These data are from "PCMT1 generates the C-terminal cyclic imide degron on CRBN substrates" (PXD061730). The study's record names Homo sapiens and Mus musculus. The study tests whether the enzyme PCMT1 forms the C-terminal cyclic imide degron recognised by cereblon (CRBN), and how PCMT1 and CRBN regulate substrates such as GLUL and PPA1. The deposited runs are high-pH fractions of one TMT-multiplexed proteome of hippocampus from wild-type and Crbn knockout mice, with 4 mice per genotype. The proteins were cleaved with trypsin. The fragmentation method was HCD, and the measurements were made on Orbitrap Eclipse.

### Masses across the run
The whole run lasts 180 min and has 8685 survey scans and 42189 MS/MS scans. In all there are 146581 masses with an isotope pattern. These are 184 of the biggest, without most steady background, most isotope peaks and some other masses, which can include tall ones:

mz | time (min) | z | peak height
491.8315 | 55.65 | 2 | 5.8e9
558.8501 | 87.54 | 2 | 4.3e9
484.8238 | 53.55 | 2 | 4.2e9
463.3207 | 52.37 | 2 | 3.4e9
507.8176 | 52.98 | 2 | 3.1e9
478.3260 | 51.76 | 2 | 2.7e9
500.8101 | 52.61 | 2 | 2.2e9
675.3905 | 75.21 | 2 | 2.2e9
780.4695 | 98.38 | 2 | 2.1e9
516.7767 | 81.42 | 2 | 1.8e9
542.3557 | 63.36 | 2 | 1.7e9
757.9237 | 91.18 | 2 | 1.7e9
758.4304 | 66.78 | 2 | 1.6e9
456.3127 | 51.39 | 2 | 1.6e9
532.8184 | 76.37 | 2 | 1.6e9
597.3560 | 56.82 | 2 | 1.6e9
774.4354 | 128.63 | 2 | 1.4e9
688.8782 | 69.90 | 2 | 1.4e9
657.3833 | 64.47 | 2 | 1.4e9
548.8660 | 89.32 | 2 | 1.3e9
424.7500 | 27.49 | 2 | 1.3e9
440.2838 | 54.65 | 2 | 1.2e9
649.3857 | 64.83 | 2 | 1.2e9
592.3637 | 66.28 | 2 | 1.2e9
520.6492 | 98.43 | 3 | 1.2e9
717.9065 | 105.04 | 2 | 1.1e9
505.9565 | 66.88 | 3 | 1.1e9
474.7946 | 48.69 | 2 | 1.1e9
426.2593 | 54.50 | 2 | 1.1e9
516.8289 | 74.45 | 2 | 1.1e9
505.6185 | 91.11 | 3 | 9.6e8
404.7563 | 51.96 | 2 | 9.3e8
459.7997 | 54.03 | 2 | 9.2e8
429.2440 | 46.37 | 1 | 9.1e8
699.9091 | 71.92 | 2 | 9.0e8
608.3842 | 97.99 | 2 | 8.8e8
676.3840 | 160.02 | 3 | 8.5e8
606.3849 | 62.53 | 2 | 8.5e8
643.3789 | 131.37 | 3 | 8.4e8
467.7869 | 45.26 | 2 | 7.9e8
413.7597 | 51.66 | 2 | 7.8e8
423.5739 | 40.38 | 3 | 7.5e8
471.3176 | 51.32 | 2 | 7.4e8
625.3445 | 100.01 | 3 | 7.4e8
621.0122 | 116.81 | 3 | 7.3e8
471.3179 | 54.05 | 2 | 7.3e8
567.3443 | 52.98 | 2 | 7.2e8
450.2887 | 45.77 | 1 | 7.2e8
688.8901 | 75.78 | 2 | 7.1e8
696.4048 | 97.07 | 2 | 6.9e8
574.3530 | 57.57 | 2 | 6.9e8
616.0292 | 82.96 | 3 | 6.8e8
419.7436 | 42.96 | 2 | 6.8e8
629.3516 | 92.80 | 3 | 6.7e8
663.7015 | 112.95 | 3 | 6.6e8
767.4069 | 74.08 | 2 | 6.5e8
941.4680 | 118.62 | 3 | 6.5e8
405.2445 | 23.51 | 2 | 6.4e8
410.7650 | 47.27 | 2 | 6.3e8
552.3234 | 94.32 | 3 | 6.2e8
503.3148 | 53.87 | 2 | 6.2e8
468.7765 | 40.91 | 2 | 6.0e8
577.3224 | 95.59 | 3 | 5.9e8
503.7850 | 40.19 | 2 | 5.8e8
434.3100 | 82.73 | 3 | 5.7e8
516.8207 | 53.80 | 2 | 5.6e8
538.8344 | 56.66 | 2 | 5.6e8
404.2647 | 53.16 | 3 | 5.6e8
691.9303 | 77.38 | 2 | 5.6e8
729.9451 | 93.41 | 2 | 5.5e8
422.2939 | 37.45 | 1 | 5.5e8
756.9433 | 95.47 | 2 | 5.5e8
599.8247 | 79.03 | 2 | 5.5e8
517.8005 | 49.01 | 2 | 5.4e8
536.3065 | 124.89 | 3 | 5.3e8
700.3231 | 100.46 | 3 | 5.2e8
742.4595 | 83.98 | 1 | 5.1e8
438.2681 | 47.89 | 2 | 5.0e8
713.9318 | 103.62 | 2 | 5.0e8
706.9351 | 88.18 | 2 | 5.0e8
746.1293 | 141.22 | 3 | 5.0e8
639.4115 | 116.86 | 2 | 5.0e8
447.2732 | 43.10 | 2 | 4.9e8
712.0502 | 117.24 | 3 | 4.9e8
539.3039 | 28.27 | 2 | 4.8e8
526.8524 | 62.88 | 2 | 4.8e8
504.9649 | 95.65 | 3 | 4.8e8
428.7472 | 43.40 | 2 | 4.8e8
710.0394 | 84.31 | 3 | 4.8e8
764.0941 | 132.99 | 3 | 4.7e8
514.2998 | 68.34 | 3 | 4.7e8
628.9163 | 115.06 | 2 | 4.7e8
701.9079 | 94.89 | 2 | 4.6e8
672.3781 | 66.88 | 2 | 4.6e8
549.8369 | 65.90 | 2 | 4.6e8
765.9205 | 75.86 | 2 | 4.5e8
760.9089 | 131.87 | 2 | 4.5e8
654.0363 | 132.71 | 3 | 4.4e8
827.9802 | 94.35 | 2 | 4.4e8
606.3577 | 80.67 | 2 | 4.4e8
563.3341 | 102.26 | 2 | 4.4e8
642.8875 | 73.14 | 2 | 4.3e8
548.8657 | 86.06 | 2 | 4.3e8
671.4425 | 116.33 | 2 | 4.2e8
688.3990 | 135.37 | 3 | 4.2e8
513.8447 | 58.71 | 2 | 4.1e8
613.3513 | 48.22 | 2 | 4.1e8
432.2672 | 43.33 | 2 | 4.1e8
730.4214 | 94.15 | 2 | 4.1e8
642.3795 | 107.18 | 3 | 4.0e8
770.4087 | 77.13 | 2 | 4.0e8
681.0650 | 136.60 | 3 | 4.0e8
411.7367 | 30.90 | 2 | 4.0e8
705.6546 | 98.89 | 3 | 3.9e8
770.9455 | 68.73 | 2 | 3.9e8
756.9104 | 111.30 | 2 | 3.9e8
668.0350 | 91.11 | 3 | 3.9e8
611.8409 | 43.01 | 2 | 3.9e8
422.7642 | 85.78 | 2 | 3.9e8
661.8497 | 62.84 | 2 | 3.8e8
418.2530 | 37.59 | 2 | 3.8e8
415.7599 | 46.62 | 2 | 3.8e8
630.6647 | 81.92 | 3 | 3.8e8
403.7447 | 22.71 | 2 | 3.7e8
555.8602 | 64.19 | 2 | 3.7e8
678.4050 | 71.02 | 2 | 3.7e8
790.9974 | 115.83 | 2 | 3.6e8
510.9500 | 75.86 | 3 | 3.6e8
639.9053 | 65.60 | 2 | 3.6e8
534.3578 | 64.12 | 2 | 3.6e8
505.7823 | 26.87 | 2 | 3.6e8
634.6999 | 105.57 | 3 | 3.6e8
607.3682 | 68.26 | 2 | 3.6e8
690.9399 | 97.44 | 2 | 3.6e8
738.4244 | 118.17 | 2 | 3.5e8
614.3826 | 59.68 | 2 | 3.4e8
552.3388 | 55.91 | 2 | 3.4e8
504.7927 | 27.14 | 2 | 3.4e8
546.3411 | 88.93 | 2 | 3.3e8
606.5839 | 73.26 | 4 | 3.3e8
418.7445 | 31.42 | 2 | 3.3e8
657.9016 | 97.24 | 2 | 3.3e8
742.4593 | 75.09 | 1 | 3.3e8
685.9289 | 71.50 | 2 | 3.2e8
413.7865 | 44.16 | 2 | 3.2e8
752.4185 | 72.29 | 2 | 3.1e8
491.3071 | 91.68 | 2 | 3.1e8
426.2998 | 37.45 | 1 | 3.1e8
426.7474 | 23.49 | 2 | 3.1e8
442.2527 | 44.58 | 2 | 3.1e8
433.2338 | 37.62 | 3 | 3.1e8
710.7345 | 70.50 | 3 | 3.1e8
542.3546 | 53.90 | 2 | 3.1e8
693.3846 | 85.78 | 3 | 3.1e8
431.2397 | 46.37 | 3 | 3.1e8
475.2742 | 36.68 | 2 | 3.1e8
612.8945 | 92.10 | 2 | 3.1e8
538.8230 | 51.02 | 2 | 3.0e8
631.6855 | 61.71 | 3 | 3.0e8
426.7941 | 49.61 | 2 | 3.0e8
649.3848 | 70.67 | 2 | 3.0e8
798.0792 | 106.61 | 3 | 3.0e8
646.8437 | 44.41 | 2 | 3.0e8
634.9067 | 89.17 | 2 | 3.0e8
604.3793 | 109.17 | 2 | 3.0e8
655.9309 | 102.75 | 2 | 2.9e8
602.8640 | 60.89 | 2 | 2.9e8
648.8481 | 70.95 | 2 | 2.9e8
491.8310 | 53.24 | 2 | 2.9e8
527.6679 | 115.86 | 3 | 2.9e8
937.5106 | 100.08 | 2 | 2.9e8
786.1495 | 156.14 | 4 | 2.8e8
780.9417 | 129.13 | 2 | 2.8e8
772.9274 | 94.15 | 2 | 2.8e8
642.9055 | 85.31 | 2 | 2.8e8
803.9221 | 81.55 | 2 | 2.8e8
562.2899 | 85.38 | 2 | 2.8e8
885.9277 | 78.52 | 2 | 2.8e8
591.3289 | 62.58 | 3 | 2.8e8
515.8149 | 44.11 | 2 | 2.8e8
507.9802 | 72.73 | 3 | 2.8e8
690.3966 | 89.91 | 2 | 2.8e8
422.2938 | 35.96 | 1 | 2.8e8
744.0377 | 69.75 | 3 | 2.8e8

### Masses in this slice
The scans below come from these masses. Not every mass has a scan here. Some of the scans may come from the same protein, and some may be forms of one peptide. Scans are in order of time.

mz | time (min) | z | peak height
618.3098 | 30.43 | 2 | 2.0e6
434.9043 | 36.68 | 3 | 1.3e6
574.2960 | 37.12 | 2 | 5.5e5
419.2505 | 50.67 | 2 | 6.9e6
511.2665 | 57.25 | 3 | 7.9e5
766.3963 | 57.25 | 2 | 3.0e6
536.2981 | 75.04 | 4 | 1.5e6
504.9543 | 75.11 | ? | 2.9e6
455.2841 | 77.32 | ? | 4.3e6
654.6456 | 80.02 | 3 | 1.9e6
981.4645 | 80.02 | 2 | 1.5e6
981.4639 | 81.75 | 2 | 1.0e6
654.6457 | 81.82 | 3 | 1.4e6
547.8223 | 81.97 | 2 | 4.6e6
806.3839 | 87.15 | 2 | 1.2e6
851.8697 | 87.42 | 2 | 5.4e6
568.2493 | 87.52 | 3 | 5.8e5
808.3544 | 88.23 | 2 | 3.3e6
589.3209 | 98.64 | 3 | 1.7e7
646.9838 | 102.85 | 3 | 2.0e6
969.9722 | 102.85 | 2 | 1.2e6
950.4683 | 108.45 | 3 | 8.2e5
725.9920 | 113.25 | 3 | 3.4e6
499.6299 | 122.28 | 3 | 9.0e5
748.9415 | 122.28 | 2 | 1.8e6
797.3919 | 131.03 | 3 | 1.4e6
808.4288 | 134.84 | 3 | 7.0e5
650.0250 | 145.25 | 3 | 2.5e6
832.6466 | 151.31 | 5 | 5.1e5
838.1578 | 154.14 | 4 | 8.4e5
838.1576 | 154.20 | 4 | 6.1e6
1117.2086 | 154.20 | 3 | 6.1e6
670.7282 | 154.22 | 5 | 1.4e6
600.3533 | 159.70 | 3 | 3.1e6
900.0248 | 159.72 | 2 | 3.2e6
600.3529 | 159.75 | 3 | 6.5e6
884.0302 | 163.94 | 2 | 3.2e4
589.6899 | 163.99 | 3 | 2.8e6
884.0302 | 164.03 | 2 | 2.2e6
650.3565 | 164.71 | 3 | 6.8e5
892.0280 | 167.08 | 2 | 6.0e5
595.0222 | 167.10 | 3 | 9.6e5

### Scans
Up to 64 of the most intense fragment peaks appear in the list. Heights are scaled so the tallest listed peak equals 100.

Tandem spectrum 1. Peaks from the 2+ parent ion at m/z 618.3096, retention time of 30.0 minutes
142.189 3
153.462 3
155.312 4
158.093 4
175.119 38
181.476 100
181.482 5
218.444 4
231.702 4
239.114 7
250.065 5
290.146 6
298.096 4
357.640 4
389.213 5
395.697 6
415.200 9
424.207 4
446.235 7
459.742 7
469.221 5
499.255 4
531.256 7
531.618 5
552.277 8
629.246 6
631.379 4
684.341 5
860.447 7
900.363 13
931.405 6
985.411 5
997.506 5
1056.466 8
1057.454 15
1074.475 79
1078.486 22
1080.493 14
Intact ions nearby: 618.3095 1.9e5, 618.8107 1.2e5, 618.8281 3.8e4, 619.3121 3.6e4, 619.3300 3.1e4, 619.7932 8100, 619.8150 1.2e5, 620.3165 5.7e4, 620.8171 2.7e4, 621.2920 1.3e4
Peptide matches: {"(tmtpro)-SC(cam)HTGVDR": "95%"}
From: Serotransferrin (Tf, Q921I1)
Explained peaks: y1-NH3 (158.093) | y1 (175.119) | y2 (290.146) | y3 (389.213) | b4 2+ (395.697) | b5-H2O 2+ (415.200) | b5 2+ (424.207) | y4 (446.235) | b7 2+ (531.256) | b2 (552.277) | y6 (684.341)

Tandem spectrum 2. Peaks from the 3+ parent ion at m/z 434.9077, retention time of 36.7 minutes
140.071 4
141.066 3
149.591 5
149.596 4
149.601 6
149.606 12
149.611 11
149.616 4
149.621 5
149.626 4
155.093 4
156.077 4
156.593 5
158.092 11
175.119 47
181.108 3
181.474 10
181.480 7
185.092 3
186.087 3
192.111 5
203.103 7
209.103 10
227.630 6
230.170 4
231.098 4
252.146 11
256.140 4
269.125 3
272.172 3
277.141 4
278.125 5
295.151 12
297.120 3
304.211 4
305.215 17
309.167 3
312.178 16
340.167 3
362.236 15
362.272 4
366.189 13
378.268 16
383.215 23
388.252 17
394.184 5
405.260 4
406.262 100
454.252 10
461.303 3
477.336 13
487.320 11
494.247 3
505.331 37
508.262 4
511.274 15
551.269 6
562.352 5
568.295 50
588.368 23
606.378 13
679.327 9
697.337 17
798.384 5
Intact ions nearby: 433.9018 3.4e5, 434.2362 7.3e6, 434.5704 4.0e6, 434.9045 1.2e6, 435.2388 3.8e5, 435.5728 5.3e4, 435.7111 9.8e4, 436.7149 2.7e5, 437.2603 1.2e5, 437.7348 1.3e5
Peptide matches: {"(tmtpro)-TVTEGGAAHR": "99%"}
From: Neurabin-2 (Ppp1r9b, Q6R891)
Explained peaks: y2 2+ (156.593) | y1-NH3 (158.092) | y1 (175.119) | int(AH-CO) (181.108) | int(GGA) (186.087) | y3 2+ (192.111) | int(TE-CO) (203.103) | int(AH) (209.103) | y4 2+ (227.630) | int(TE) (231.098) | y5 2+ (256.140) | y2-NH3 (295.151) | whole tag (305.215) | y2 (312.178) | y7-H2O 2+ (340.167) | y3-NH3 (366.189) | a1 (378.268) | y3 (383.215) | b1 (406.262) | y4 (454.252) | a2 (477.336) | b2-H2O (487.320) | y5-NH3 (494.247) | b2 (505.331) | y5 (511.274) | y6-NH3 (551.269) | y6 (568.295) | b3-H2O (588.368) | b3 (606.378) | y7-H2O (679.327) | y7 (697.337) | y8 (798.384)

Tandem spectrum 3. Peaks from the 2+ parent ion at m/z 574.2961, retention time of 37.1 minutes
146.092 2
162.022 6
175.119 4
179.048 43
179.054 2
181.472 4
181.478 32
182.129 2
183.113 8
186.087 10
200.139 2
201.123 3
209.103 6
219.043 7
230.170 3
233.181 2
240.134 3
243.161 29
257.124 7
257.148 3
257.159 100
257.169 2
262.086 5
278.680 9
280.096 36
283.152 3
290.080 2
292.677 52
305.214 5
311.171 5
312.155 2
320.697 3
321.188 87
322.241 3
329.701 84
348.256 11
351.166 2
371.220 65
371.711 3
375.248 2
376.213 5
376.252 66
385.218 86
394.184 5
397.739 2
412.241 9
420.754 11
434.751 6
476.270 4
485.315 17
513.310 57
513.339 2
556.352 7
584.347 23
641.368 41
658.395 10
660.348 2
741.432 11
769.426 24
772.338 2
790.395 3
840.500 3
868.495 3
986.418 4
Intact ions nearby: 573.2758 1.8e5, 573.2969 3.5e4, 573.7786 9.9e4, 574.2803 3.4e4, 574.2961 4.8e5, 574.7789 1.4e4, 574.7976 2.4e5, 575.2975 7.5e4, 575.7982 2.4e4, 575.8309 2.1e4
Peptide matches: {"(tmtpro)-AHAGQVTC(cam)": "99%"}
From: Methylosome protein WDR77 (Wdr77, Q99J09)
Explained peaks: y1 (179.048) | int(VT-H2O) (183.113) | int(GQ) (186.087) | int(VT) (201.123) | int(HA) (209.103) | int(AGQ) (257.124) | y2-H2O (262.086) | y2 (280.096) | whole tag (305.214) | b4 2+ (321.188) | a1 (348.256) | b5-H2O 2+ (376.213) | b1 (376.252) | b5 2+ (385.218) | int(HAGQ) (394.184) | b6 2+ (434.751) | b7-H2O 2+ (476.270) | a2 (485.315) | b2 (513.310) | a3 (556.352) | b3 (584.347) | b4 (641.368) | a5 (741.432) | b5 (769.426) | y7 (772.338) | a6 (840.500) | b6 (868.495)

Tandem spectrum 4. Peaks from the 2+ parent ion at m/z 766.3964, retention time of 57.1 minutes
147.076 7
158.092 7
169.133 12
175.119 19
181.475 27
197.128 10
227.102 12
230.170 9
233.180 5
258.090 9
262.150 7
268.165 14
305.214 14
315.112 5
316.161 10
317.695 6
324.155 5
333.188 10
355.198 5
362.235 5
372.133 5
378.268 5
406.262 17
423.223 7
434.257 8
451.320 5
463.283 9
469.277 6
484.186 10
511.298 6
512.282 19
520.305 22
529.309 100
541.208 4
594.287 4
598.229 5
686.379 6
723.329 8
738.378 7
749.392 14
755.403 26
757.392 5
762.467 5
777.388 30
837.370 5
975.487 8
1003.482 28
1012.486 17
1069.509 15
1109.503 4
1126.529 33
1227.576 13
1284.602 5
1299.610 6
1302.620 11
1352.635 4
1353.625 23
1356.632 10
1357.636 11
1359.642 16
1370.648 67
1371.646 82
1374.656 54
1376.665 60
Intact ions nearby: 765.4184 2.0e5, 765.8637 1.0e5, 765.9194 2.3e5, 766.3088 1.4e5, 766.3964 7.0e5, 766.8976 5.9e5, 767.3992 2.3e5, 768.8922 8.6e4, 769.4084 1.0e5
Peptide matches: {"(tmtpro)-TGGPC(cam)PEPVASR": "99%"}
From: Transforming acidic coiled-coil-containing protein 1 (Tacc1, Q6Y685)
Explained peaks: y1-NH3 (158.092) | y1 (175.119) | y2 (262.150) | int(PVA) (268.165) | whole tag (305.214) | int(GPC(cam)) (315.112) | y3-NH3 (316.161) | int(PEP) (324.155) | y3 (333.188) | int(PVAS) (355.198) | int(GGPC(cam)) (372.133) | a1 (378.268) | b1 (406.262) | int(PEPV) (423.223) | b2 (463.283) | int(PC(cam)PE) (484.186) | y5-H2O (511.298) | y5-NH3 (512.282) | b3 (520.305) | y5 (529.309) | y7-NH3 (738.378) | a5 (749.392) | y7 (755.403) | precursor-H2O 2+ (757.392) | b5 (777.388) | a7 (975.487) | b7 (1003.482) | y9 (1012.486) | y10 (1069.509) | y11-NH3 (1109.503) | y11 (1126.529)

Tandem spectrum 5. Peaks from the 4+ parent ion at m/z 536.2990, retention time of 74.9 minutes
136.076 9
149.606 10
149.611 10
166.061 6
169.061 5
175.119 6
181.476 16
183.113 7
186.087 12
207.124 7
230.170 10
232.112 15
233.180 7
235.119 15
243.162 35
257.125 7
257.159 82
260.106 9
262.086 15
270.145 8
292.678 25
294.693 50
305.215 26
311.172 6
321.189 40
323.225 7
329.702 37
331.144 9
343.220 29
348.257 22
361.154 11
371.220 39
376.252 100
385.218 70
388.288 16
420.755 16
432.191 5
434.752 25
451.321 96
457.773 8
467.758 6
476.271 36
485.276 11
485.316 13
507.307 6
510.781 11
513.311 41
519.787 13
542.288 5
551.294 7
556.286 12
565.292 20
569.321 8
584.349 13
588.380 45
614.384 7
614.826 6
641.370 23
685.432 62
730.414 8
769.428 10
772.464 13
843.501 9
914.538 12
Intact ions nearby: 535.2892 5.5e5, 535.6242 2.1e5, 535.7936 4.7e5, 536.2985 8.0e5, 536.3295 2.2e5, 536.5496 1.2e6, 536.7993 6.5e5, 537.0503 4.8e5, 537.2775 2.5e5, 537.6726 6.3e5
Relative to scan 3, this peptide measures about 994.59 Da heavier. Shared peaks include scan 3's b1, b2, b3, b4, b4 2+, b5, b5 2+ and b6 2+.
Peptide matches: {"(tmtpro)-AHAGQVTC(cam)VAASPHK(tmtpro)": "99%"}
From: Methylosome protein WDR77 (Wdr77, Q99J09)
Explained peaks: int(GQ) (186.087) | int(PH-CO) (207.124) | int(C(cam)V-CO) (232.112) | int(PH) (235.119) | int(AGQ) (257.125) | b2 2+ (257.159) | int(C(cam)V) (260.106) | int(TC(cam)) (262.086) | b3 2+ (292.678) | y2 2+ (294.693) | whole tag (305.215) | b4 2+ (321.189) | int(C(cam)VA) (331.144) | y3 2+ (343.220) | a1 (348.257) | int(VTC(cam)) (361.154) | b1 (376.252) | b5 2+ (385.218) | int(TC(cam)VA) (432.191) | b6 2+ (434.752) | y1 (451.321) | y6 2+ (457.773) | b7-H2O 2+ (476.271) | b7 2+ (485.276) | a2 (485.316) | y7 2+ (507.307) | b2 (513.311) | b8-H2O 2+ (556.286) | b8 2+ (565.292) | b3 (584.349) | y2 (588.380) | b9 2+ (614.826) | b4 (641.370) | y3 (685.432) | b5 (769.428) | y4 (772.464) | y5 (843.501) | y6 (914.538)

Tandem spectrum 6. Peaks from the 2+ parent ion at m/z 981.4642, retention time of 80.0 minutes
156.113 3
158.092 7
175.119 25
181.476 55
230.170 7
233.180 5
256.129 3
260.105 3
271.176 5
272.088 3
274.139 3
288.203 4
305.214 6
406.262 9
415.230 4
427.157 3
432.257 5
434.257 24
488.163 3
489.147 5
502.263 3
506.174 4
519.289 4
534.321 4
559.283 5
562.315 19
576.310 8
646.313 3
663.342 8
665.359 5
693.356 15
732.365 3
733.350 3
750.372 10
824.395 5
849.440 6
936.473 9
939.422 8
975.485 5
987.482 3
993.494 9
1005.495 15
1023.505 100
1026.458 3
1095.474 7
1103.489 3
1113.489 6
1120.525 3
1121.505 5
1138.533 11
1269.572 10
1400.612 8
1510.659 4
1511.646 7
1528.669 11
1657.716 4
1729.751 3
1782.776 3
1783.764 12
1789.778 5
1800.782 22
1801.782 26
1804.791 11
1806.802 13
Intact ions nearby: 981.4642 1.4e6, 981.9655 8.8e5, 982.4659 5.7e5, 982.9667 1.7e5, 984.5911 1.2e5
Peptide matches: {"(tmtpro)-EQMMN(deam)SSVSSGSGSLR": "99%"}
From: Disks large homolog 1 (Dlg1, Q811D0)
Explained peaks: y1-NH3 (158.092) | y1 (175.119) | int(SSV-H2O) (256.129) | int(QM) (260.105) | y2-NH3 (271.176) | int(SSV) (274.139) | y2 (288.203) | whole tag (305.214) | a1 (406.262) | y4-NH3 (415.230) | y4 (432.257) | b1 (434.257) | y5-NH3 (502.263) | int(QMMN(deam)) (506.174) | y5 (519.289) | a2 (534.321) | y6-NH3 (559.283) | b2 (562.315) | y6 (576.310) | y7-NH3 (646.313) | y7 (663.342) | a3 (665.359) | b3 (693.356) | y8-H2O (732.365) | y8-NH3 (733.350) | y8 (750.372) | b4 (824.395) | y9 (849.440) | y10 (936.473) | b5 (939.422) | y11-H2O (1005.495) | y11 (1023.505) | b6 (1026.458) | b7-H2O (1095.474) | b7 (1113.489) | y12-H2O (1120.525) | y12-NH3 (1121.505) | y12 (1138.533) | y13 (1269.572) | y14 (1400.612) | y15-H2O (1510.659) | y15-NH3 (1511.646) | y15 (1528.669)

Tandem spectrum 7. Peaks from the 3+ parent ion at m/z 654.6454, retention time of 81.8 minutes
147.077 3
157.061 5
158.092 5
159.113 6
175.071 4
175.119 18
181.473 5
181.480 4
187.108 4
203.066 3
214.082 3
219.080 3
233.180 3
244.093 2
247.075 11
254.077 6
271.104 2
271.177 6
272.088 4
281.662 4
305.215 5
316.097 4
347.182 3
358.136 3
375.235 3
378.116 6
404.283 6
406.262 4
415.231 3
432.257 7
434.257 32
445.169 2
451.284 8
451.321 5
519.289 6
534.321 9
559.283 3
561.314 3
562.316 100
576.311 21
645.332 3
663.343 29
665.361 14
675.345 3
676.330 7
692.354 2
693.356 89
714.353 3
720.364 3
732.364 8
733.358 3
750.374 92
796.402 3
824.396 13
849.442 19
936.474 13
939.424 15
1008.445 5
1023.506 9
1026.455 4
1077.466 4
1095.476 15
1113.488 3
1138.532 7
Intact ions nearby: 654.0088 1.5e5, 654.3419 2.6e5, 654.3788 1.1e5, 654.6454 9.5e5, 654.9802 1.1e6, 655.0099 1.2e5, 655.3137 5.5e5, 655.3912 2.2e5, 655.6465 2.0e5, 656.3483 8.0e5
Same neutral mass as scan 6, in a different charge state, but 2 min later. The peaks in common include scan 6's y5, y6, y7, y8, y9, y10, y11 and y12.
Peptide matches: {"(tmtpro)-EQMMN(deam)SSVSSGSGSLR": "99%"}
From: Disks large homolog 1 (Dlg1, Q811D0)
Explained peaks: int(SS-CO) (147.077) | int(SS-H2O) (157.061) | y1-NH3 (158.092) | int(SV-CO) (159.113) | int(SS) (175.071) | y1 (175.119) | int(SV) (187.108) | int(N(deam)S) (203.066) | int(MN(deam)-CO) (219.080) | int(MN(deam)) (247.075) | y2-NH3 (271.177) | whole tag (305.215) | y3 (375.235) | int(MMN(deam)) (378.116) | a1 (406.262) | y4-NH3 (415.231) | y4 (432.257) | b1 (434.257) | y5 (519.289) | a2 (534.321) | y6-NH3 (559.283) | b2 (562.316) | y6 (576.311) | y7-H2O (645.332) | y7 (663.343) | a3 (665.361) | b3-H2O (675.345) | b3-NH3 (676.330) | b3 (693.356) | y8-H2O (732.364) | y8 (750.374) | a4 (796.402) | b4 (824.396) | y9 (849.442) | y10 (936.474) | b5 (939.424) | b6-H2O (1008.445) | y11 (1023.506) | b6 (1026.455) | b7-H2O (1095.476) | b7 (1113.488) | y12 (1138.532)

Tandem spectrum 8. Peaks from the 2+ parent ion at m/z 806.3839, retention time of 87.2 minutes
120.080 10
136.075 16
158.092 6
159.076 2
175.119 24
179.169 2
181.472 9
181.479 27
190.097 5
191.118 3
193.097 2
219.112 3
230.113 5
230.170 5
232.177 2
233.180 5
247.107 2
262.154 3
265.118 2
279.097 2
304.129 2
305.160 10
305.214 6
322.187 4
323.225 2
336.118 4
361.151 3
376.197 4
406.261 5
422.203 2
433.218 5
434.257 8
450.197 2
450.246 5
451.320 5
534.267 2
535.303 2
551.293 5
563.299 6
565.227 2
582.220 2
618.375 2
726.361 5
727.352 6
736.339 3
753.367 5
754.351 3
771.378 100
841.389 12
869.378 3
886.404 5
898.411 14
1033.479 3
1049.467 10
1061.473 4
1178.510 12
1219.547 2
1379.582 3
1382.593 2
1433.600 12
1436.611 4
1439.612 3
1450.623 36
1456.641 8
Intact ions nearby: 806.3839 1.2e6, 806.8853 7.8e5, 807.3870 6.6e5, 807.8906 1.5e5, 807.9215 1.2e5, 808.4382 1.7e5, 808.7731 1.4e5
Peptide matches: {"(tmtpro)-EEYN(deam)GYTGAFR": "99%"}
From: Serotransferrin (Tf, Q921I1)
Explained peaks: Imm-F (120.080) | Imm-Y (136.075) | y1-NH3 (158.092) | int(TG) (159.076) | y1 (175.119) | int(AF-CO) (191.118) | int(AF) (219.112) | int(TGA) (230.113) | int(YT-H2O) (247.107) | int(YT) (265.118) | int(YN(deam)) (279.097) | y2-NH3 (305.160) | whole tag (305.214) | y2 (322.187) | int(YN(deam)G) (336.118) | y3-NH3 (376.197) | a1 (406.261) | y4-NH3 (433.218) | b1 (434.257) | y4 (450.246) | y5-NH3 (534.267) | a2 (535.303) | y5 (551.293) | b2 (563.299) | b3 (726.361) | y7-H2O (753.367) | y7-NH3 (754.351) | y7 (771.378) | b4 (841.389) | y8-NH3 (869.378) | y8 (886.404) | b5 (898.411) | a6 (1033.479) | y9 (1049.467) | b6 (1061.473) | y10 (1178.510) | b8 (1219.547)

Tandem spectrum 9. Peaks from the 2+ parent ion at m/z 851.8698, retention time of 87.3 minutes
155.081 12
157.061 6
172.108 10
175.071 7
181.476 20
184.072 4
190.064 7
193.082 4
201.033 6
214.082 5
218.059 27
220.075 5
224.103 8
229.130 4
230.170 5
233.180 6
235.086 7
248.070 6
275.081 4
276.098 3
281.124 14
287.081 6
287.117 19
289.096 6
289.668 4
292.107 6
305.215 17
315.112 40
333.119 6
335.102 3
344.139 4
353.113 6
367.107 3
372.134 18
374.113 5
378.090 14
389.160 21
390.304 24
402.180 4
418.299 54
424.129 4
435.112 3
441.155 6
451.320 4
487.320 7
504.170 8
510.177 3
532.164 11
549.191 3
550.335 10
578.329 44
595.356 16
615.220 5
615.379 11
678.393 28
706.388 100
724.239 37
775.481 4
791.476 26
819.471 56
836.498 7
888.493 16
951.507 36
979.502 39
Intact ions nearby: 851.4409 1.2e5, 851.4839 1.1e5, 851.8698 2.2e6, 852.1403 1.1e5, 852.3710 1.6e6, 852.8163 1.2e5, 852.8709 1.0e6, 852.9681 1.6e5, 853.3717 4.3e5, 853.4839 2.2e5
Peptide matches: {"(tmtpro)-LC(cam)QLC(cam)PGC(cam)GC(cam)SS": "99%"}
From: Serotransferrin (Tf, Q921I1)
Explained peaks: int(PG) (155.081) | y2-H2O (175.071) | int(GC(cam)-CO) (190.064) | y2 (193.082) | int(GC(cam)) (218.059) | int(C(cam)S-CO) (220.075) | int(C(cam)S) (248.070) | int(GC(cam)G) (275.081) | int(C(cam)Q) (289.096) | whole tag (305.215) | int(C(cam)PG) (315.112) | y3-H2O (335.102) | y3 (353.113) | int(PGC(cam)G) (372.134) | int(C(cam)GC(cam)) (378.090) | a1 (390.304) | int(C(cam)QL) (402.180) | b1 (418.299) | int(GC(cam)GC(cam)) (435.112) | int(PGC(cam)GC(cam)) (532.164) | a2 (550.335) | b2 (578.329) | a3 (678.393) | b3 (706.388) | y7 (724.239) | a4 (791.476) | b4 (819.471) | a5 (951.507) | b5 (979.502)

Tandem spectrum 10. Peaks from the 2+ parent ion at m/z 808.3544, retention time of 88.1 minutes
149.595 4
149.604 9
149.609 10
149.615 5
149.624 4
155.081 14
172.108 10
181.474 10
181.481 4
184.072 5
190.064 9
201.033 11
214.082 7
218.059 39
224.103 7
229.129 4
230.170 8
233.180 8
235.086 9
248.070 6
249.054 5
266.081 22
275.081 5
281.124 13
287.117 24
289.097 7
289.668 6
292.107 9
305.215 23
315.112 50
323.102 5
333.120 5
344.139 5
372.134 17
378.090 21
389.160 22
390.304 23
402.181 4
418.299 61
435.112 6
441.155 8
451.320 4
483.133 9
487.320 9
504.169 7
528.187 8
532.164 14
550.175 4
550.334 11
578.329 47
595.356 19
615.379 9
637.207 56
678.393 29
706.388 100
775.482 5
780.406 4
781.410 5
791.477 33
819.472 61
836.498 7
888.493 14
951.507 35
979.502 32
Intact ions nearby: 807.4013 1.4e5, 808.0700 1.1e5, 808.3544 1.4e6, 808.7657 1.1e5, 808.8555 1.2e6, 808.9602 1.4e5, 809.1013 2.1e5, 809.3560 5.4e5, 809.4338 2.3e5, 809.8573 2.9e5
Relative to scan 9, the neutral mass is about 87.03 Da lighter. Shared peaks include that scan's b1, b2, b3, b4 and b5. Moved by the same mass: that scan's y3 to 266.081 (y2 here), y7 to 637.207 (y6 here).
Peptide matches: {"(tmtpro)-LC(cam)QLC(cam)PGC(cam)GC(cam)S": "99%"}
From: Serotransferrin (Tf, Q921I1)
Explained peaks: int(PG) (155.081) | int(GC(cam)-CO) (190.064) | int(GC(cam)) (218.059) | y2-H2O (248.070) | y2 (266.081) | int(GC(cam)G) (275.081) | int(C(cam)Q) (289.097) | whole tag (305.215) | int(C(cam)PG) (315.112) | y3 (323.102) | int(PGC(cam)G) (372.134) | int(C(cam)GC(cam)) (378.090) | a1 (390.304) | int(C(cam)QL) (402.181) | b1 (418.299) | int(GC(cam)GC(cam)) (435.112) | y4 (483.133) | int(PGC(cam)GC(cam)) (532.164) | a2 (550.334) | b2 (578.329) | y6 (637.207) | a3 (678.393) | b3 (706.388) | a4 (791.477) | b4 (819.472) | a5 (951.507) | b5 (979.502)

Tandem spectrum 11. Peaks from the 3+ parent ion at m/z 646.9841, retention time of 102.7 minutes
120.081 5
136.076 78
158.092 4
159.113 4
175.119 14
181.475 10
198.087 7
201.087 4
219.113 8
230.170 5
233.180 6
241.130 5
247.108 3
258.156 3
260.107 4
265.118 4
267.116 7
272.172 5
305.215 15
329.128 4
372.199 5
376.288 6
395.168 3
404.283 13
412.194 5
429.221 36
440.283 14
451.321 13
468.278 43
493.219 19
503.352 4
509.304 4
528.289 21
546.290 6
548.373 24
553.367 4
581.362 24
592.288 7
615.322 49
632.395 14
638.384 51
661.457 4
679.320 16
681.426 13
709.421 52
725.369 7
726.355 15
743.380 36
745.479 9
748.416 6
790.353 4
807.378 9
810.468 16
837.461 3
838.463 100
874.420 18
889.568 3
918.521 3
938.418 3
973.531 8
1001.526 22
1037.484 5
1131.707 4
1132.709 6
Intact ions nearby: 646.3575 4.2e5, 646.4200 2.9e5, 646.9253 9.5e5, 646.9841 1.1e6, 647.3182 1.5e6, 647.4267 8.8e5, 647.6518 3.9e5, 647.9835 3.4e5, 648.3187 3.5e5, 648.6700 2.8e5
Peptide matches: {"(tmtpro)-YLGAEYMQSVGNM(ox)R": "99%"}
From: Serotransferrin (Tf, Q921I1)
Explained peaks: Imm-Y (136.076) | y1-NH3 (158.092) | y1 (175.119) | int(AE) (201.087) | y2-CH4SO (258.156) | int(MQ) (260.107) | whole tag (305.215) | y3-CH4SO (372.199) | y4-CH4SO (429.221) | a1 (440.283) | b1 (468.278) | y4 (493.219) | y5-CH4SO (528.289) | a2 (553.367) | b2 (581.362) | y5 (592.288) | y6-CH4SO (615.322) | b3 (638.384) | y6 (679.320) | a4 (681.426) | b4 (709.421) | y7-CH4SO (743.380) | y7-NH3 (790.353) | y7 (807.378) | a5 (810.468) | b5 (838.463) | y8-CH4SO (874.420) | y8 (938.418) | a6 (973.531) | b6 (1001.526) | y9-CH4SO (1037.484)

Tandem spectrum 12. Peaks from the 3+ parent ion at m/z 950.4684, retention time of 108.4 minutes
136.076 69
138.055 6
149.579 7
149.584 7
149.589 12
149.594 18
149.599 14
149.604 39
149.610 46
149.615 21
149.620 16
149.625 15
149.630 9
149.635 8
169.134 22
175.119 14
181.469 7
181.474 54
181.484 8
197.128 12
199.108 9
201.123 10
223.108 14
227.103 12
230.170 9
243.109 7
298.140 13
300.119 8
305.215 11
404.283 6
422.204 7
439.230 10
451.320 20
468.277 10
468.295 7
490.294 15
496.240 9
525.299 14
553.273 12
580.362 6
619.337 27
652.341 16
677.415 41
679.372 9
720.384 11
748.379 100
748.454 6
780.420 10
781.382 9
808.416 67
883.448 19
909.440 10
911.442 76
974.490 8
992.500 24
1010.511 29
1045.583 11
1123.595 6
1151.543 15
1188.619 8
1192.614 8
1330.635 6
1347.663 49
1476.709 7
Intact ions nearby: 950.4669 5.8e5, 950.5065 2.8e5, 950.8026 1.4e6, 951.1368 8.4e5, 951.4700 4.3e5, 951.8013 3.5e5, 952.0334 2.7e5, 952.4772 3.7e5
Peptide matches: {"(tmtpro)-GQEEYVLSYEPVNQQEVNYTR": "99%"}
From: Disks large homolog 1 (Dlg1, Q811D0)
Explained peaks: Imm-Y (136.076) | int(PV-CO) (169.134) | y1 (175.119) | int(PV) (197.128) | int(EP-CO) (199.108) | int(LS) (201.123) | int(EP) (227.103) | int(NQ) (243.109) | whole tag (305.215) | y3-NH3 (422.204) | y3 (439.230) | b2 (490.294) | y4 (553.273) | b3 (619.337) | y5 (652.341) | a4 (720.384) | b4 (748.379) | y6 (781.382) | a5 (883.448) | y7 (909.440) | b5 (911.442) | b6-H2O (992.500) | b6 (1010.511) | b7 (1123.595) | y9 (1151.543) | b8-H2O (1192.614) | y11-NH3 (1330.635) | y11 (1347.663) | y12 (1476.709)

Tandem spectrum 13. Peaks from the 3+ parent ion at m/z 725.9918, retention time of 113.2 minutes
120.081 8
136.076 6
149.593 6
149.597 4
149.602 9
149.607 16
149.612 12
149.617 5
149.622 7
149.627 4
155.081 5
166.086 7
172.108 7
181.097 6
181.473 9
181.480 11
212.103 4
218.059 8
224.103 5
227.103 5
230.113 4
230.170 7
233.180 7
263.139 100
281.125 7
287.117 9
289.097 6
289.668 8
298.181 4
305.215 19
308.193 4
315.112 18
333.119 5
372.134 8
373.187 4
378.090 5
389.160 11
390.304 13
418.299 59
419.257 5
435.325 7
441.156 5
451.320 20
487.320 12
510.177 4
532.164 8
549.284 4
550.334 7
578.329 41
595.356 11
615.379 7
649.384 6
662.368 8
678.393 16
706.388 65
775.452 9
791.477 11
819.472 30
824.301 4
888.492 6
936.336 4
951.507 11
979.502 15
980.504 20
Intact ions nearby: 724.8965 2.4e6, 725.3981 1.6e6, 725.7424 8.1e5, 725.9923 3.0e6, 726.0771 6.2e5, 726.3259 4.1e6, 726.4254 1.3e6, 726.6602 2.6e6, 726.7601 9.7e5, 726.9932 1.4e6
Compared with scan 9, this peptide measures about 473.23 Da heavier. Recurring here: that scan's b1, b2, b3, b4 and b5.
Peptide matches: {"(tmtpro)-LC(cam)QLC(cam)PGC(cam)GC(cam)SSTQPF": "90%"}
From: Serotransferrin (Tf, Q921I1)
Explained peaks: Imm-F (120.081) | int(PG) (155.081) | y1 (166.086) | int(TQ-H2O) (212.103) | int(GC(cam)) (218.059) | int(TQ) (230.113) | y2 (263.139) | int(C(cam)Q) (289.097) | whole tag (305.215) | int(C(cam)PG) (315.112) | int(PGC(cam)G) (372.134) | y3-H2O (373.187) | int(C(cam)GC(cam)) (378.090) | a1 (390.304) | b1 (418.299) | int(PGC(cam)GC(cam)) (532.164) | a2 (550.334) | b2 (578.329) | a3 (678.393) | b3 (706.388) | a4 (791.477) | b4 (819.472) | a5 (951.507) | b5 (979.502)

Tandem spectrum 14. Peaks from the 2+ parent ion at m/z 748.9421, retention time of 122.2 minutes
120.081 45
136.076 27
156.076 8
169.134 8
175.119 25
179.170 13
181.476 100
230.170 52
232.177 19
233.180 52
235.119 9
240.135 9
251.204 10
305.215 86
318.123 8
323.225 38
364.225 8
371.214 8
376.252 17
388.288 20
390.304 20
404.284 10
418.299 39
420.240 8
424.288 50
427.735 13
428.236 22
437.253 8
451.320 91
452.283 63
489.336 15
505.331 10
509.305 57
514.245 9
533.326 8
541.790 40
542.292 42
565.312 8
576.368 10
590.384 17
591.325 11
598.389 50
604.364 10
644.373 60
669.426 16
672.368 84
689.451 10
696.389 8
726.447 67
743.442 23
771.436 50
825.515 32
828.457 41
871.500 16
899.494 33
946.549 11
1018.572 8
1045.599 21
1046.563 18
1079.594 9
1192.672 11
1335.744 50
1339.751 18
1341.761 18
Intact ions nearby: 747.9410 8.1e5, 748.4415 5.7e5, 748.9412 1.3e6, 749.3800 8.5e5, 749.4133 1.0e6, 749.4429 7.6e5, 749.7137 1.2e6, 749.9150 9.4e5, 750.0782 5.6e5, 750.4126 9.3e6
Peptide matches: {"(tmtpro)-FGYVGAFK(tmtpro)": "99%"}
From: Serotransferrin (Tf, Q921I1)
Explained peaks: Imm-F (120.081) | Imm-Y (136.076) | whole tag (305.215) | a1 (424.288) | y1 (451.320) | b1 (452.283) | b2 (509.305) | y2 (598.389) | a3 (644.373) | y3 (669.426) | b3 (672.368) | y4 (726.447) | a4 (743.442) | b4 (771.436) | y5 (825.515) | b5 (828.457) | a6 (871.500) | b6 (899.494) | a7 (1018.572) | y7 (1045.599) | b7 (1046.563)

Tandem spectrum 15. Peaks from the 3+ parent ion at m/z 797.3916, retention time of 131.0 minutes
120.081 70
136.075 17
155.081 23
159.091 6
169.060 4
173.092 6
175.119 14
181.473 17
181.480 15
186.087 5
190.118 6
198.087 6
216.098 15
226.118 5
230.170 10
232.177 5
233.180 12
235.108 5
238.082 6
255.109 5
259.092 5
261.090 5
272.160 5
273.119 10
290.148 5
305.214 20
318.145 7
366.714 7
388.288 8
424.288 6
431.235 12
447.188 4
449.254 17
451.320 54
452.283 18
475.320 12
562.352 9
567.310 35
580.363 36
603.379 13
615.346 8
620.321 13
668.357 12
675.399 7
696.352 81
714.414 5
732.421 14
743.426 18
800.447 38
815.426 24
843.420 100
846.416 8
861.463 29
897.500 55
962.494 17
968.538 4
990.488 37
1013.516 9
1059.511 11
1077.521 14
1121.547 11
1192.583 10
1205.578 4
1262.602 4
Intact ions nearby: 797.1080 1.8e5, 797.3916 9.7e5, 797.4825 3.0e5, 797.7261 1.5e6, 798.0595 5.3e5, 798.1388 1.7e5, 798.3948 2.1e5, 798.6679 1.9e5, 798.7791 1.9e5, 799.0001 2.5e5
Peptide matches: {"(tmtpro)-FDEFFSQGC(cam)APGYEK(tmtpro)": "99%"}
From: Serotransferrin (Tf, Q921I1)
Explained peaks: Imm-F (120.081) | Imm-Y (136.075) | int(PG) (155.081) | int(QG) (186.087) | int(SQ-H2O) (198.087) | int(SQ) (216.098) | int(APG) (226.118) | int(FS) (235.108) | int(SQG-H2O) (255.109) | int(SQG) (273.119) | whole tag (305.214) | int(PGY) (318.145) | a1 (424.288) | int(PGYE) (447.188) | y5 2+ (449.254) | y1 (451.320) | b1 (452.283) | y2-H2O (562.352) | b2 (567.310) | y2 (580.363) | a3 (668.357) | b3 (696.352) | y3 (743.426) | y4 (800.447) | a4 (815.426) | b4 (843.420) | y5 (897.500) | a5 (962.494) | y6 (968.538) | b5 (990.488) | b6-H2O (1059.511) | b6 (1077.521) | b7 (1205.578) | b8 (1262.602)

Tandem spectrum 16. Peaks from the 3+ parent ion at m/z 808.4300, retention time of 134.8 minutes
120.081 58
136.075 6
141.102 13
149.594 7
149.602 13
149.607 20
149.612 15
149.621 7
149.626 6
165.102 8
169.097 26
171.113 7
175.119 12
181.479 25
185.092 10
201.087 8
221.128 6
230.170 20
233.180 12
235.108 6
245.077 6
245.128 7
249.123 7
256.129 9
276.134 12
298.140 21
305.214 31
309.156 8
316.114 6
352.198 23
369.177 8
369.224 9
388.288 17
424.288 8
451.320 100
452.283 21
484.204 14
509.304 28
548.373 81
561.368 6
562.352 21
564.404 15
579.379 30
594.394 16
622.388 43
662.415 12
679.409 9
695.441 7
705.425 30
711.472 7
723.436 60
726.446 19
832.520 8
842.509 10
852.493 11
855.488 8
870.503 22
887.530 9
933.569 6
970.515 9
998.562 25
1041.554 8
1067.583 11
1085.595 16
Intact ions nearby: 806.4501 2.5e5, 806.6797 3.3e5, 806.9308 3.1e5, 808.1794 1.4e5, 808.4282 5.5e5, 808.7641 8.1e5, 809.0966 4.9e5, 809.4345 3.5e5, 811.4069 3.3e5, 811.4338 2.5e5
Peptide matches: {"(tmtpro)-FGLTFQSPAEADEFQK(tmtpro)": "99%"}
From: Sprouty-related, EVH1 domain-containing protein 3 (Spred3, Q6P6N5)
Explained peaks: Imm-F (120.081) | int(PA-CO) (141.102) | int(PA) (169.097) | int(GL) (171.113) | int(SP) (185.092) | int(AE) (201.087) | int(TF-CO) (221.128) | int(DE) (245.077) | int(TF) (249.123) | int(SPA) (256.129) | int(FQ) (276.134) | int(PAE) (298.140) | whole tag (305.214) | int(EAD) (316.114) | int(PAEA) (369.177) | a1 (424.288) | y1 (451.320) | b1 (452.283) | int(PAEAD) (484.204) | b2 (509.304) | y2-H2O (561.368) | y2-NH3 (562.352) | y2 (579.379) | a3 (594.394) | b3 (622.388) | a4 (695.441) | b4-H2O (705.425) | b4 (723.436) | y3 (726.446) | a5 (842.509) | b5-H2O (852.493) | y4 (855.488) | b5 (870.503) | y5 (970.515) | b6 (998.562) | y6 (1041.554) | b7-H2O (1067.583) | b7 (1085.595)

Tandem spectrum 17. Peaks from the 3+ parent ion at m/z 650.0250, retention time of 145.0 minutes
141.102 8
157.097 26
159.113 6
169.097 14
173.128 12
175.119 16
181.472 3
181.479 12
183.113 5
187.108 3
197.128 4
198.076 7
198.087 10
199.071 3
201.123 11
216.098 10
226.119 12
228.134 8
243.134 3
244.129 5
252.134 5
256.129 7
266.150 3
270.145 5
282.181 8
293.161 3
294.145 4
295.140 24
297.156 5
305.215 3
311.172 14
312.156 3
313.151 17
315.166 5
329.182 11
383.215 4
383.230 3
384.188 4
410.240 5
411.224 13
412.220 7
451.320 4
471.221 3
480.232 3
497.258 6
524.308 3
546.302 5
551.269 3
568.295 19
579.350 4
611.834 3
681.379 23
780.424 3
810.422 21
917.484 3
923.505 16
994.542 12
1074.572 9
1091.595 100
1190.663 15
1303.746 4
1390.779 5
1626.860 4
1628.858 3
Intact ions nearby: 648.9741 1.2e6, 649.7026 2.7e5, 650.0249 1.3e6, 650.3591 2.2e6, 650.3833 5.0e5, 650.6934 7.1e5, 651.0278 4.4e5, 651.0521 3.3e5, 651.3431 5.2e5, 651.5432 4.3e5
Peptide matches: not identified

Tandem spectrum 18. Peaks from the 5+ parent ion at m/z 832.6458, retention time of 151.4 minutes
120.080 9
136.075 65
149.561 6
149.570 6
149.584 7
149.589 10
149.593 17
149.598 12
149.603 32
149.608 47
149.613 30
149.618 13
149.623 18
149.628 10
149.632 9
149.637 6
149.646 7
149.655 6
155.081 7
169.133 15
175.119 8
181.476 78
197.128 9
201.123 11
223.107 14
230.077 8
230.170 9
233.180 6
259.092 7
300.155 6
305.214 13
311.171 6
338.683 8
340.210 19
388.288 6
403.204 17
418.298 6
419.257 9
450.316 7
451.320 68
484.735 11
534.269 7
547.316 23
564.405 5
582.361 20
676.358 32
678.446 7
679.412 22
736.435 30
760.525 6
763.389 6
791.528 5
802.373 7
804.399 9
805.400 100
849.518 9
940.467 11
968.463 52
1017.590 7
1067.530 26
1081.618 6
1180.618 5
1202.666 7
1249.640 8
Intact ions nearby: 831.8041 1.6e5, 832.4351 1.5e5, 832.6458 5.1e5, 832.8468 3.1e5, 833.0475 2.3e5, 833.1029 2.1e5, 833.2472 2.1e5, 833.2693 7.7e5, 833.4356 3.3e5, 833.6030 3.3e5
Peptide matches: {"(tmtpro)-GGQEEYVLSYEPVNQQEVNYTRPVIILGPMK(tmtpro)": "99%"}
From: a variant or close relative of Disks large homolog 1 (Dlg1, Q811D0)
Explained peaks: Imm-Y (136.075) | int(GP) (155.081) | int(PV-CO) (169.133) | int(PV) (197.128) | int(LS) (201.123) | int(EE) (259.092) | whole tag (305.214) | int(PVN) (311.171) | y3 2+ (340.210) | b2 (419.257) | y1 (451.320) | b3 (547.316) | y2 (582.361) | b4 (676.358) | y3 (679.412) | y4 (736.435) | b5 (805.400) | y5 (849.518) | a6 (940.467) | b6 (968.463) | y15 2+ (1017.590) | b7 (1067.530) | y16 2+ (1081.618) | b8 (1180.618) | y18 2+ (1202.666) | b9-H2O (1249.640)

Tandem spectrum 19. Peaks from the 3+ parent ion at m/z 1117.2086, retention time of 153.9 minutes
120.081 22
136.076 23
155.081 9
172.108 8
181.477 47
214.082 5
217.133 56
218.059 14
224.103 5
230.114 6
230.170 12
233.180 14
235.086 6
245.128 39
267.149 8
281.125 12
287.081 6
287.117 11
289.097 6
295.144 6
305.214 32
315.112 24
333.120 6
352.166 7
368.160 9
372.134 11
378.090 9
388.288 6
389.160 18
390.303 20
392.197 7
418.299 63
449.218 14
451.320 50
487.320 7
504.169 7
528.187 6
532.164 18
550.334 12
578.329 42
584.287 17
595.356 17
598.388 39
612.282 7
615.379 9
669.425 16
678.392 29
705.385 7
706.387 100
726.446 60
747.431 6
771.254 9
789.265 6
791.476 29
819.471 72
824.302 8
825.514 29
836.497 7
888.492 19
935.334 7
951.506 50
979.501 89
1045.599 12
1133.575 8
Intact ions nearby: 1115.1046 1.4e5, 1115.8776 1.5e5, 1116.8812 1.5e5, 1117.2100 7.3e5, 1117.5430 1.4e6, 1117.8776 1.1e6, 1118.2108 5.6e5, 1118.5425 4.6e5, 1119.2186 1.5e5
Relative to scan 13, the neutral mass is about 1173.65 Da heavier. Shared peaks include that scan's b1, b2, b3, b4 and b5.
Peptide matches: {"(tmtpro)-LC(cam)QLC(cam)PGC(cam)GC(cam)SSTQPFFGYVGAFK(tmtpro)": "99%"}
From: Serotransferrin (Tf, Q921I1)
Explained peaks: Imm-F (120.081) | Imm-Y (136.076) | int(PG) (155.081) | int(PF-CO) (217.133) | int(GC(cam)) (218.059) | int(TQ) (230.114) | int(PF) (245.128) | int(FF-CO) (267.149) | int(C(cam)Q) (289.097) | int(FF) (295.144) | whole tag (305.214) | int(C(cam)PG) (315.112) | int(FFG) (352.166) | int(FGY) (368.160) | int(PGC(cam)G) (372.134) | int(C(cam)GC(cam)) (378.090) | a1 (390.303) | int(PFF) (392.197) | b1 (418.299) | int(PFFG) (449.218) | y1 (451.320) | int(PGC(cam)GC(cam)) (532.164) | a2 (550.334) | b2 (578.329) | y2 (598.388) | int(PFFGY) (612.282) | y3 (669.425) | a3 (678.392) | b3 (706.387) | y4 (726.446) | a4 (791.476) | b4 (819.471) | y5 (825.514) | a5 (951.506) | b5 (979.501) | y7 (1045.599) | b7 (1133.575)

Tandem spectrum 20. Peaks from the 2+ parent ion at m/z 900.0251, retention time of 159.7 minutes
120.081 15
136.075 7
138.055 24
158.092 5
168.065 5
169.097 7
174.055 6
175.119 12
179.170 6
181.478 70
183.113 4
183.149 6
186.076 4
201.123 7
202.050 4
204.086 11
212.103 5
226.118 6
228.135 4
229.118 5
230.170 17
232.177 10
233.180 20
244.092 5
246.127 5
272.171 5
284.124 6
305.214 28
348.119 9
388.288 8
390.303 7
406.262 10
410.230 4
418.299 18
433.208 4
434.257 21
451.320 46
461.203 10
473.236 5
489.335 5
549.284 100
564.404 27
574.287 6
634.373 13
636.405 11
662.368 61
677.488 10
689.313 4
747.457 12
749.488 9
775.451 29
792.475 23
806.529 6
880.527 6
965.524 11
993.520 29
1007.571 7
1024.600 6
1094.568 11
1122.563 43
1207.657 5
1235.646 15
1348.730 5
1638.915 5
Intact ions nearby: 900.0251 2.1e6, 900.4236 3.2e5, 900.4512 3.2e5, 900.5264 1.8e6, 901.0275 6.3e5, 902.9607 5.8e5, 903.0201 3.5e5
Peptide matches: {"(tmtpro)-EDLIW(diox)EILK(tmtpro)": "90%"}
From: Serotransferrin (Tf, Q921I1)
Explained peaks: int(DL-CO) (201.123) | int(DL) (229.118) | whole tag (305.214) | int(W(diox)E) (348.119) | a1 (406.262) | b1 (434.257) | y1 (451.320) | int(IW(diox)E) (461.203) | b2 (549.284) | y2 (564.404) | int(LIW(diox)E) (574.287) | a3 (634.373) | b3 (662.368) | y3 (677.488) | a4 (747.457) | b4 (775.451) | y4 (806.529) | a5 (965.524) | b5 (993.520) | y5-NH3 (1007.571) | y5 (1024.600) | a6 (1094.568) | b6 (1122.563) | a7 (1207.657) | b7 (1235.646) | b8 (1348.730)

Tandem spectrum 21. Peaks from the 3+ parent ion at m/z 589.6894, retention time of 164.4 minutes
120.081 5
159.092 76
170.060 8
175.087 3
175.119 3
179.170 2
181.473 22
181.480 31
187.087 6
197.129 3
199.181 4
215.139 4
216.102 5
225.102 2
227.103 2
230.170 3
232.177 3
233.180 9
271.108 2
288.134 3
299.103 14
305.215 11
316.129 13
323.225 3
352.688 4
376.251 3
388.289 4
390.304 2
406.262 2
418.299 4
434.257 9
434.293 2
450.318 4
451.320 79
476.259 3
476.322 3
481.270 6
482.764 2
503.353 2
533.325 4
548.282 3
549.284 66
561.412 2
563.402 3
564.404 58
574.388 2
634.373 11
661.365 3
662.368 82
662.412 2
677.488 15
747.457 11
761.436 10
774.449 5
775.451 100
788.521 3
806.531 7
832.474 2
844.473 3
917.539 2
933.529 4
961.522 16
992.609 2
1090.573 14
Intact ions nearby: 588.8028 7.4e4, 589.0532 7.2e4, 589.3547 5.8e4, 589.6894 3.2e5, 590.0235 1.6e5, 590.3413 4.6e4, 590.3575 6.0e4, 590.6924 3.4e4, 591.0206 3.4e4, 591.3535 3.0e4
Compared with scan 20, the neutral mass is about 31.99 Da lighter. Recurring here: that scan's b1, b2, b3, b4, y1, y2, y3 and y4. Moved by the same mass: scan 20's b5 to 961.522, b6 to 1090.573, y5 to 992.609.
Peptide matches: {"(tmtpro)-EDLIWEILK(tmtpro)": "99%"}
From: Serotransferrin (Tf, Q921I1)
Explained peaks: Imm-W (159.092) | int(WE-CO) (288.134) | whole tag (305.215) | int(WE) (316.129) | a1 (406.262) | b1 (434.257) | y1-NH3 (434.293) | y1 (451.320) | b2 (549.284) | y2 (564.404) | a3 (634.373) | b3 (662.368) | y3 (677.488) | a4 (747.457) | b4 (775.451) | y4-H2O (788.521) | y4 (806.531) | b5 (961.522) | y5 (992.609) | b6 (1090.573)

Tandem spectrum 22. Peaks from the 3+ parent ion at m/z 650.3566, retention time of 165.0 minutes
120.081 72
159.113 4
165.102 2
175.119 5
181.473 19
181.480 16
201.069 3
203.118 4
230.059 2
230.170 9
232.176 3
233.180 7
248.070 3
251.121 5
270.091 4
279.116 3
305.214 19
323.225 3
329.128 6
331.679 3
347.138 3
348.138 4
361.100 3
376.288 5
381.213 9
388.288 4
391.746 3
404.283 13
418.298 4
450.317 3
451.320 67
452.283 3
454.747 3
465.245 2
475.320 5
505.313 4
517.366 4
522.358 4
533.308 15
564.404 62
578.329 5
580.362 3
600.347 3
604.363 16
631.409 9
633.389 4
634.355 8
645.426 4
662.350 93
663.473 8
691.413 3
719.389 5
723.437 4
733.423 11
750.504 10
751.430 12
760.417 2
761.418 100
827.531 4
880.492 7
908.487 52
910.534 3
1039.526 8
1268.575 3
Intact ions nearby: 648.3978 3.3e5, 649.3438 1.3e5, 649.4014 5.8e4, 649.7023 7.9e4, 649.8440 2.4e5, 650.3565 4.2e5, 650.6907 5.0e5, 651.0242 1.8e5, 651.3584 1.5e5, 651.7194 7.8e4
Peptide matches: {"(tmtpro)-PMEVFMC(cam)SVLK(tmtpro)": "99%"}
From: Small COPII coat GTPase SAR1A (Sar1a, P36536)
Explained peaks: Imm-F (120.081) | int(C(cam)S-H2O) (230.059) | int(C(cam)S) (248.070) | int(FM-CO) (251.121) | int(FM) (279.116) | whole tag (305.214) | int(C(cam)SV-H2O) (329.128) | int(C(cam)SV) (347.138) | y1 (451.320) | a2 (505.313) | b2 (533.308) | y2 (564.404) | a3 (634.355) | b3 (662.350) | y3 (663.473) | a4 (733.423) | y4 (750.504) | b4 (761.418) | a5 (880.492) | b5 (908.487) | y5 (910.534) | b6 (1039.526) | b8-H2O (1268.575)

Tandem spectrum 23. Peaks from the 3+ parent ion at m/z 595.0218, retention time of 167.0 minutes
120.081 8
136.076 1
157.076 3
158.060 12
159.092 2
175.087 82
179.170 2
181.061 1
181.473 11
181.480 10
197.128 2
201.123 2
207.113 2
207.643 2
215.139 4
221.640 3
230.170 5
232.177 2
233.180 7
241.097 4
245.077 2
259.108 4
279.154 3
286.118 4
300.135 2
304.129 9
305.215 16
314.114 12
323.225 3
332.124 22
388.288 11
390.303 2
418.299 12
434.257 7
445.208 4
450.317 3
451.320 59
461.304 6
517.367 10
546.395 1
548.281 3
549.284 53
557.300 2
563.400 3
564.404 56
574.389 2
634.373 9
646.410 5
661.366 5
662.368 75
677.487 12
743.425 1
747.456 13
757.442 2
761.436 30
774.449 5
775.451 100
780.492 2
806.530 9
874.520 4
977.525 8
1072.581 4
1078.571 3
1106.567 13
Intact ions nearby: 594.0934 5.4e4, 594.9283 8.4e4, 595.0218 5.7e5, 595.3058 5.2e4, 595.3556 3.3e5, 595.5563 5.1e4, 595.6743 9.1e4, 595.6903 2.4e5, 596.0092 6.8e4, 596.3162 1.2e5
Relative to scan 21, this peptide measures about 16.00 Da heavier. Shared peaks include that scan's b1, b2, b3, b4, y1, y2, y3 and y4. Moved by the same mass: scan 21's b5 to 977.525, b6 to 1106.567.
Peptide matches: {"(tmtpro)-EDLIW(ox)EILK(tmtpro)": "90%"}
From: Serotransferrin (Tf, Q921I1)
Explained peaks: Imm-W (159.092) | int(W(ox)E-CO) (304.129) | whole tag (305.215) | int(W(ox)E-H2O) (314.114) | int(W(ox)E) (332.124) | b1 (434.257) | int(IW(ox)E) (445.208) | y1 (451.320) | y2-H2O (546.395) | b2 (549.284) | y2 (564.404) | a3 (634.373) | b3 (662.368) | y3 (677.487) | a4 (747.456) | b4-H2O (757.442) | b4 (775.451) | y4 (806.530) | b5 (977.525) | a6 (1078.571) | b6 (1106.567)

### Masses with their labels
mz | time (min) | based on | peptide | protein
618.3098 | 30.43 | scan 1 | (tmtpro)-SC(cam)HTGVDR | Tf
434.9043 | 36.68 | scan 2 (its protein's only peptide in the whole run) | (tmtpro)-TVTEGGAAHR | Ppp1r9b (rests on one peptide)
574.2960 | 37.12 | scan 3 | (tmtpro)-AHAGQVTC(cam) | Wdr77
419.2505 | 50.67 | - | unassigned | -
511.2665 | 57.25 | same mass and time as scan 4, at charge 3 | (tmtpro)-TGGPC(cam)PEPVASR | Tacc1
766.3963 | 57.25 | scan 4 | (tmtpro)-TGGPC(cam)PEPVASR | Tacc1
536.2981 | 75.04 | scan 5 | (tmtpro)-AHAGQVTC(cam)VAASPHK(tmtpro) | Wdr77
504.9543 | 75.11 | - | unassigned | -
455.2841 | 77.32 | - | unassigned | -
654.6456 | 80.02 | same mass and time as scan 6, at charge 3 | (tmtpro)-EQMMN(deam)SSVSSGSGSLR | Dlg1
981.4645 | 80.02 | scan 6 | (tmtpro)-EQMMN(deam)SSVSSGSGSLR | Dlg1
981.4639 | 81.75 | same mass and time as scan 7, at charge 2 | (tmtpro)-EQMMN(deam)SSVSSGSGSLR | Dlg1
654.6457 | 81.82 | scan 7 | (tmtpro)-EQMMN(deam)SSVSSGSGSLR | Dlg1
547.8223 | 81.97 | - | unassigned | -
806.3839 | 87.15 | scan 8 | (tmtpro)-EEYN(deam)GYTGAFR | Tf
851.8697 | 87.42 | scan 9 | (tmtpro)-LC(cam)QLC(cam)PGC(cam)GC(cam)SS | Tf
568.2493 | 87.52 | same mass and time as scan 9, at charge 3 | (tmtpro)-LC(cam)QLC(cam)PGC(cam)GC(cam)SS | Tf
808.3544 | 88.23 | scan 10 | (tmtpro)-LC(cam)QLC(cam)PGC(cam)GC(cam)S | Tf
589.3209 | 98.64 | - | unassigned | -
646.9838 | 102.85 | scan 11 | (tmtpro)-YLGAEYMQSVGNM(ox)R | Tf
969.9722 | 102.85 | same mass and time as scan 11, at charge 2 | (tmtpro)-YLGAEYMQSVGNM(ox)R | Tf
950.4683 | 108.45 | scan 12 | (tmtpro)-GQEEYVLSYEPVNQQEVNYTR | Dlg1
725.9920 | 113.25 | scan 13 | (tmtpro)-LC(cam)QLC(cam)PGC(cam)GC(cam)SSTQPF | Tf
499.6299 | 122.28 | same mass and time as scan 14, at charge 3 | (tmtpro)-FGYVGAFK(tmtpro) | Tf
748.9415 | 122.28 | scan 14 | (tmtpro)-FGYVGAFK(tmtpro) | Tf
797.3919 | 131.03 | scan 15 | (tmtpro)-FDEFFSQGC(cam)APGYEK(tmtpro) | Tf
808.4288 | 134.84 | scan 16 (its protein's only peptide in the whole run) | (tmtpro)-FGLTFQSPAEADEFQK(tmtpro) | Spred3 (rests on one peptide)
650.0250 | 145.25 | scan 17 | unassigned | -
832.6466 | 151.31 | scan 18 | (tmtpro)-GGQEEYVLSYEPVNQQEVNYTRPVIILGPMK(tmtpro) | a variant or close relative of Dlg1
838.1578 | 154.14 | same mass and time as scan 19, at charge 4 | (tmtpro)-LC(cam)QLC(cam)PGC(cam)GC(cam)SSTQPFFGYVGAFK(tmtpro) | Tf
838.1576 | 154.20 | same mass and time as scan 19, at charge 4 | (tmtpro)-LC(cam)QLC(cam)PGC(cam)GC(cam)SSTQPFFGYVGAFK(tmtpro) | Tf
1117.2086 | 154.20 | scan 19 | (tmtpro)-LC(cam)QLC(cam)PGC(cam)GC(cam)SSTQPFFGYVGAFK(tmtpro) | Tf
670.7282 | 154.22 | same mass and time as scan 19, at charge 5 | (tmtpro)-LC(cam)QLC(cam)PGC(cam)GC(cam)SSTQPFFGYVGAFK(tmtpro) | Tf
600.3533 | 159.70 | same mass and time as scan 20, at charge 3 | (tmtpro)-EDLIW(diox)EILK(tmtpro) | Tf
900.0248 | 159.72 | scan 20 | (tmtpro)-EDLIW(diox)EILK(tmtpro) | Tf
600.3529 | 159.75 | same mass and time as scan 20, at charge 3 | (tmtpro)-EDLIW(diox)EILK(tmtpro) | Tf
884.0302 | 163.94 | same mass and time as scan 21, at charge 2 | (tmtpro)-EDLIWEILK(tmtpro) | Tf
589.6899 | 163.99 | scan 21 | (tmtpro)-EDLIWEILK(tmtpro) | Tf
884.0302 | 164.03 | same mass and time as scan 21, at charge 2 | (tmtpro)-EDLIWEILK(tmtpro) | Tf
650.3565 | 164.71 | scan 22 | (tmtpro)-PMEVFMC(cam)SVLK(tmtpro) | Sar1a
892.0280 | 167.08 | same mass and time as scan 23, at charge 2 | (tmtpro)-EDLIW(ox)EILK(tmtpro) | Tf
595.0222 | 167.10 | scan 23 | (tmtpro)-EDLIW(ox)EILK(tmtpro) | Tf

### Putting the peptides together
- Scans 1, 8, 9, 10, 11, 13, 14, 15, 19, 20, 21 and 23: 10 peptides of Serotransferrin (Tf, Q921I1). These scans cover residues 189-212, 279-287, 471-478, 498-512, 532-542 and 668-681 of its 697 residues.
- Scans 3 and 5: 2 peptides of Methylosome protein WDR77 (Wdr77, Q99J09). These scans cover residues 165-179 of its 342 residues.
- Scans 6, 7, 12 and 18: 3 peptides of Disks large homolog 1 (Dlg1, Q811D0) or of its close relatives.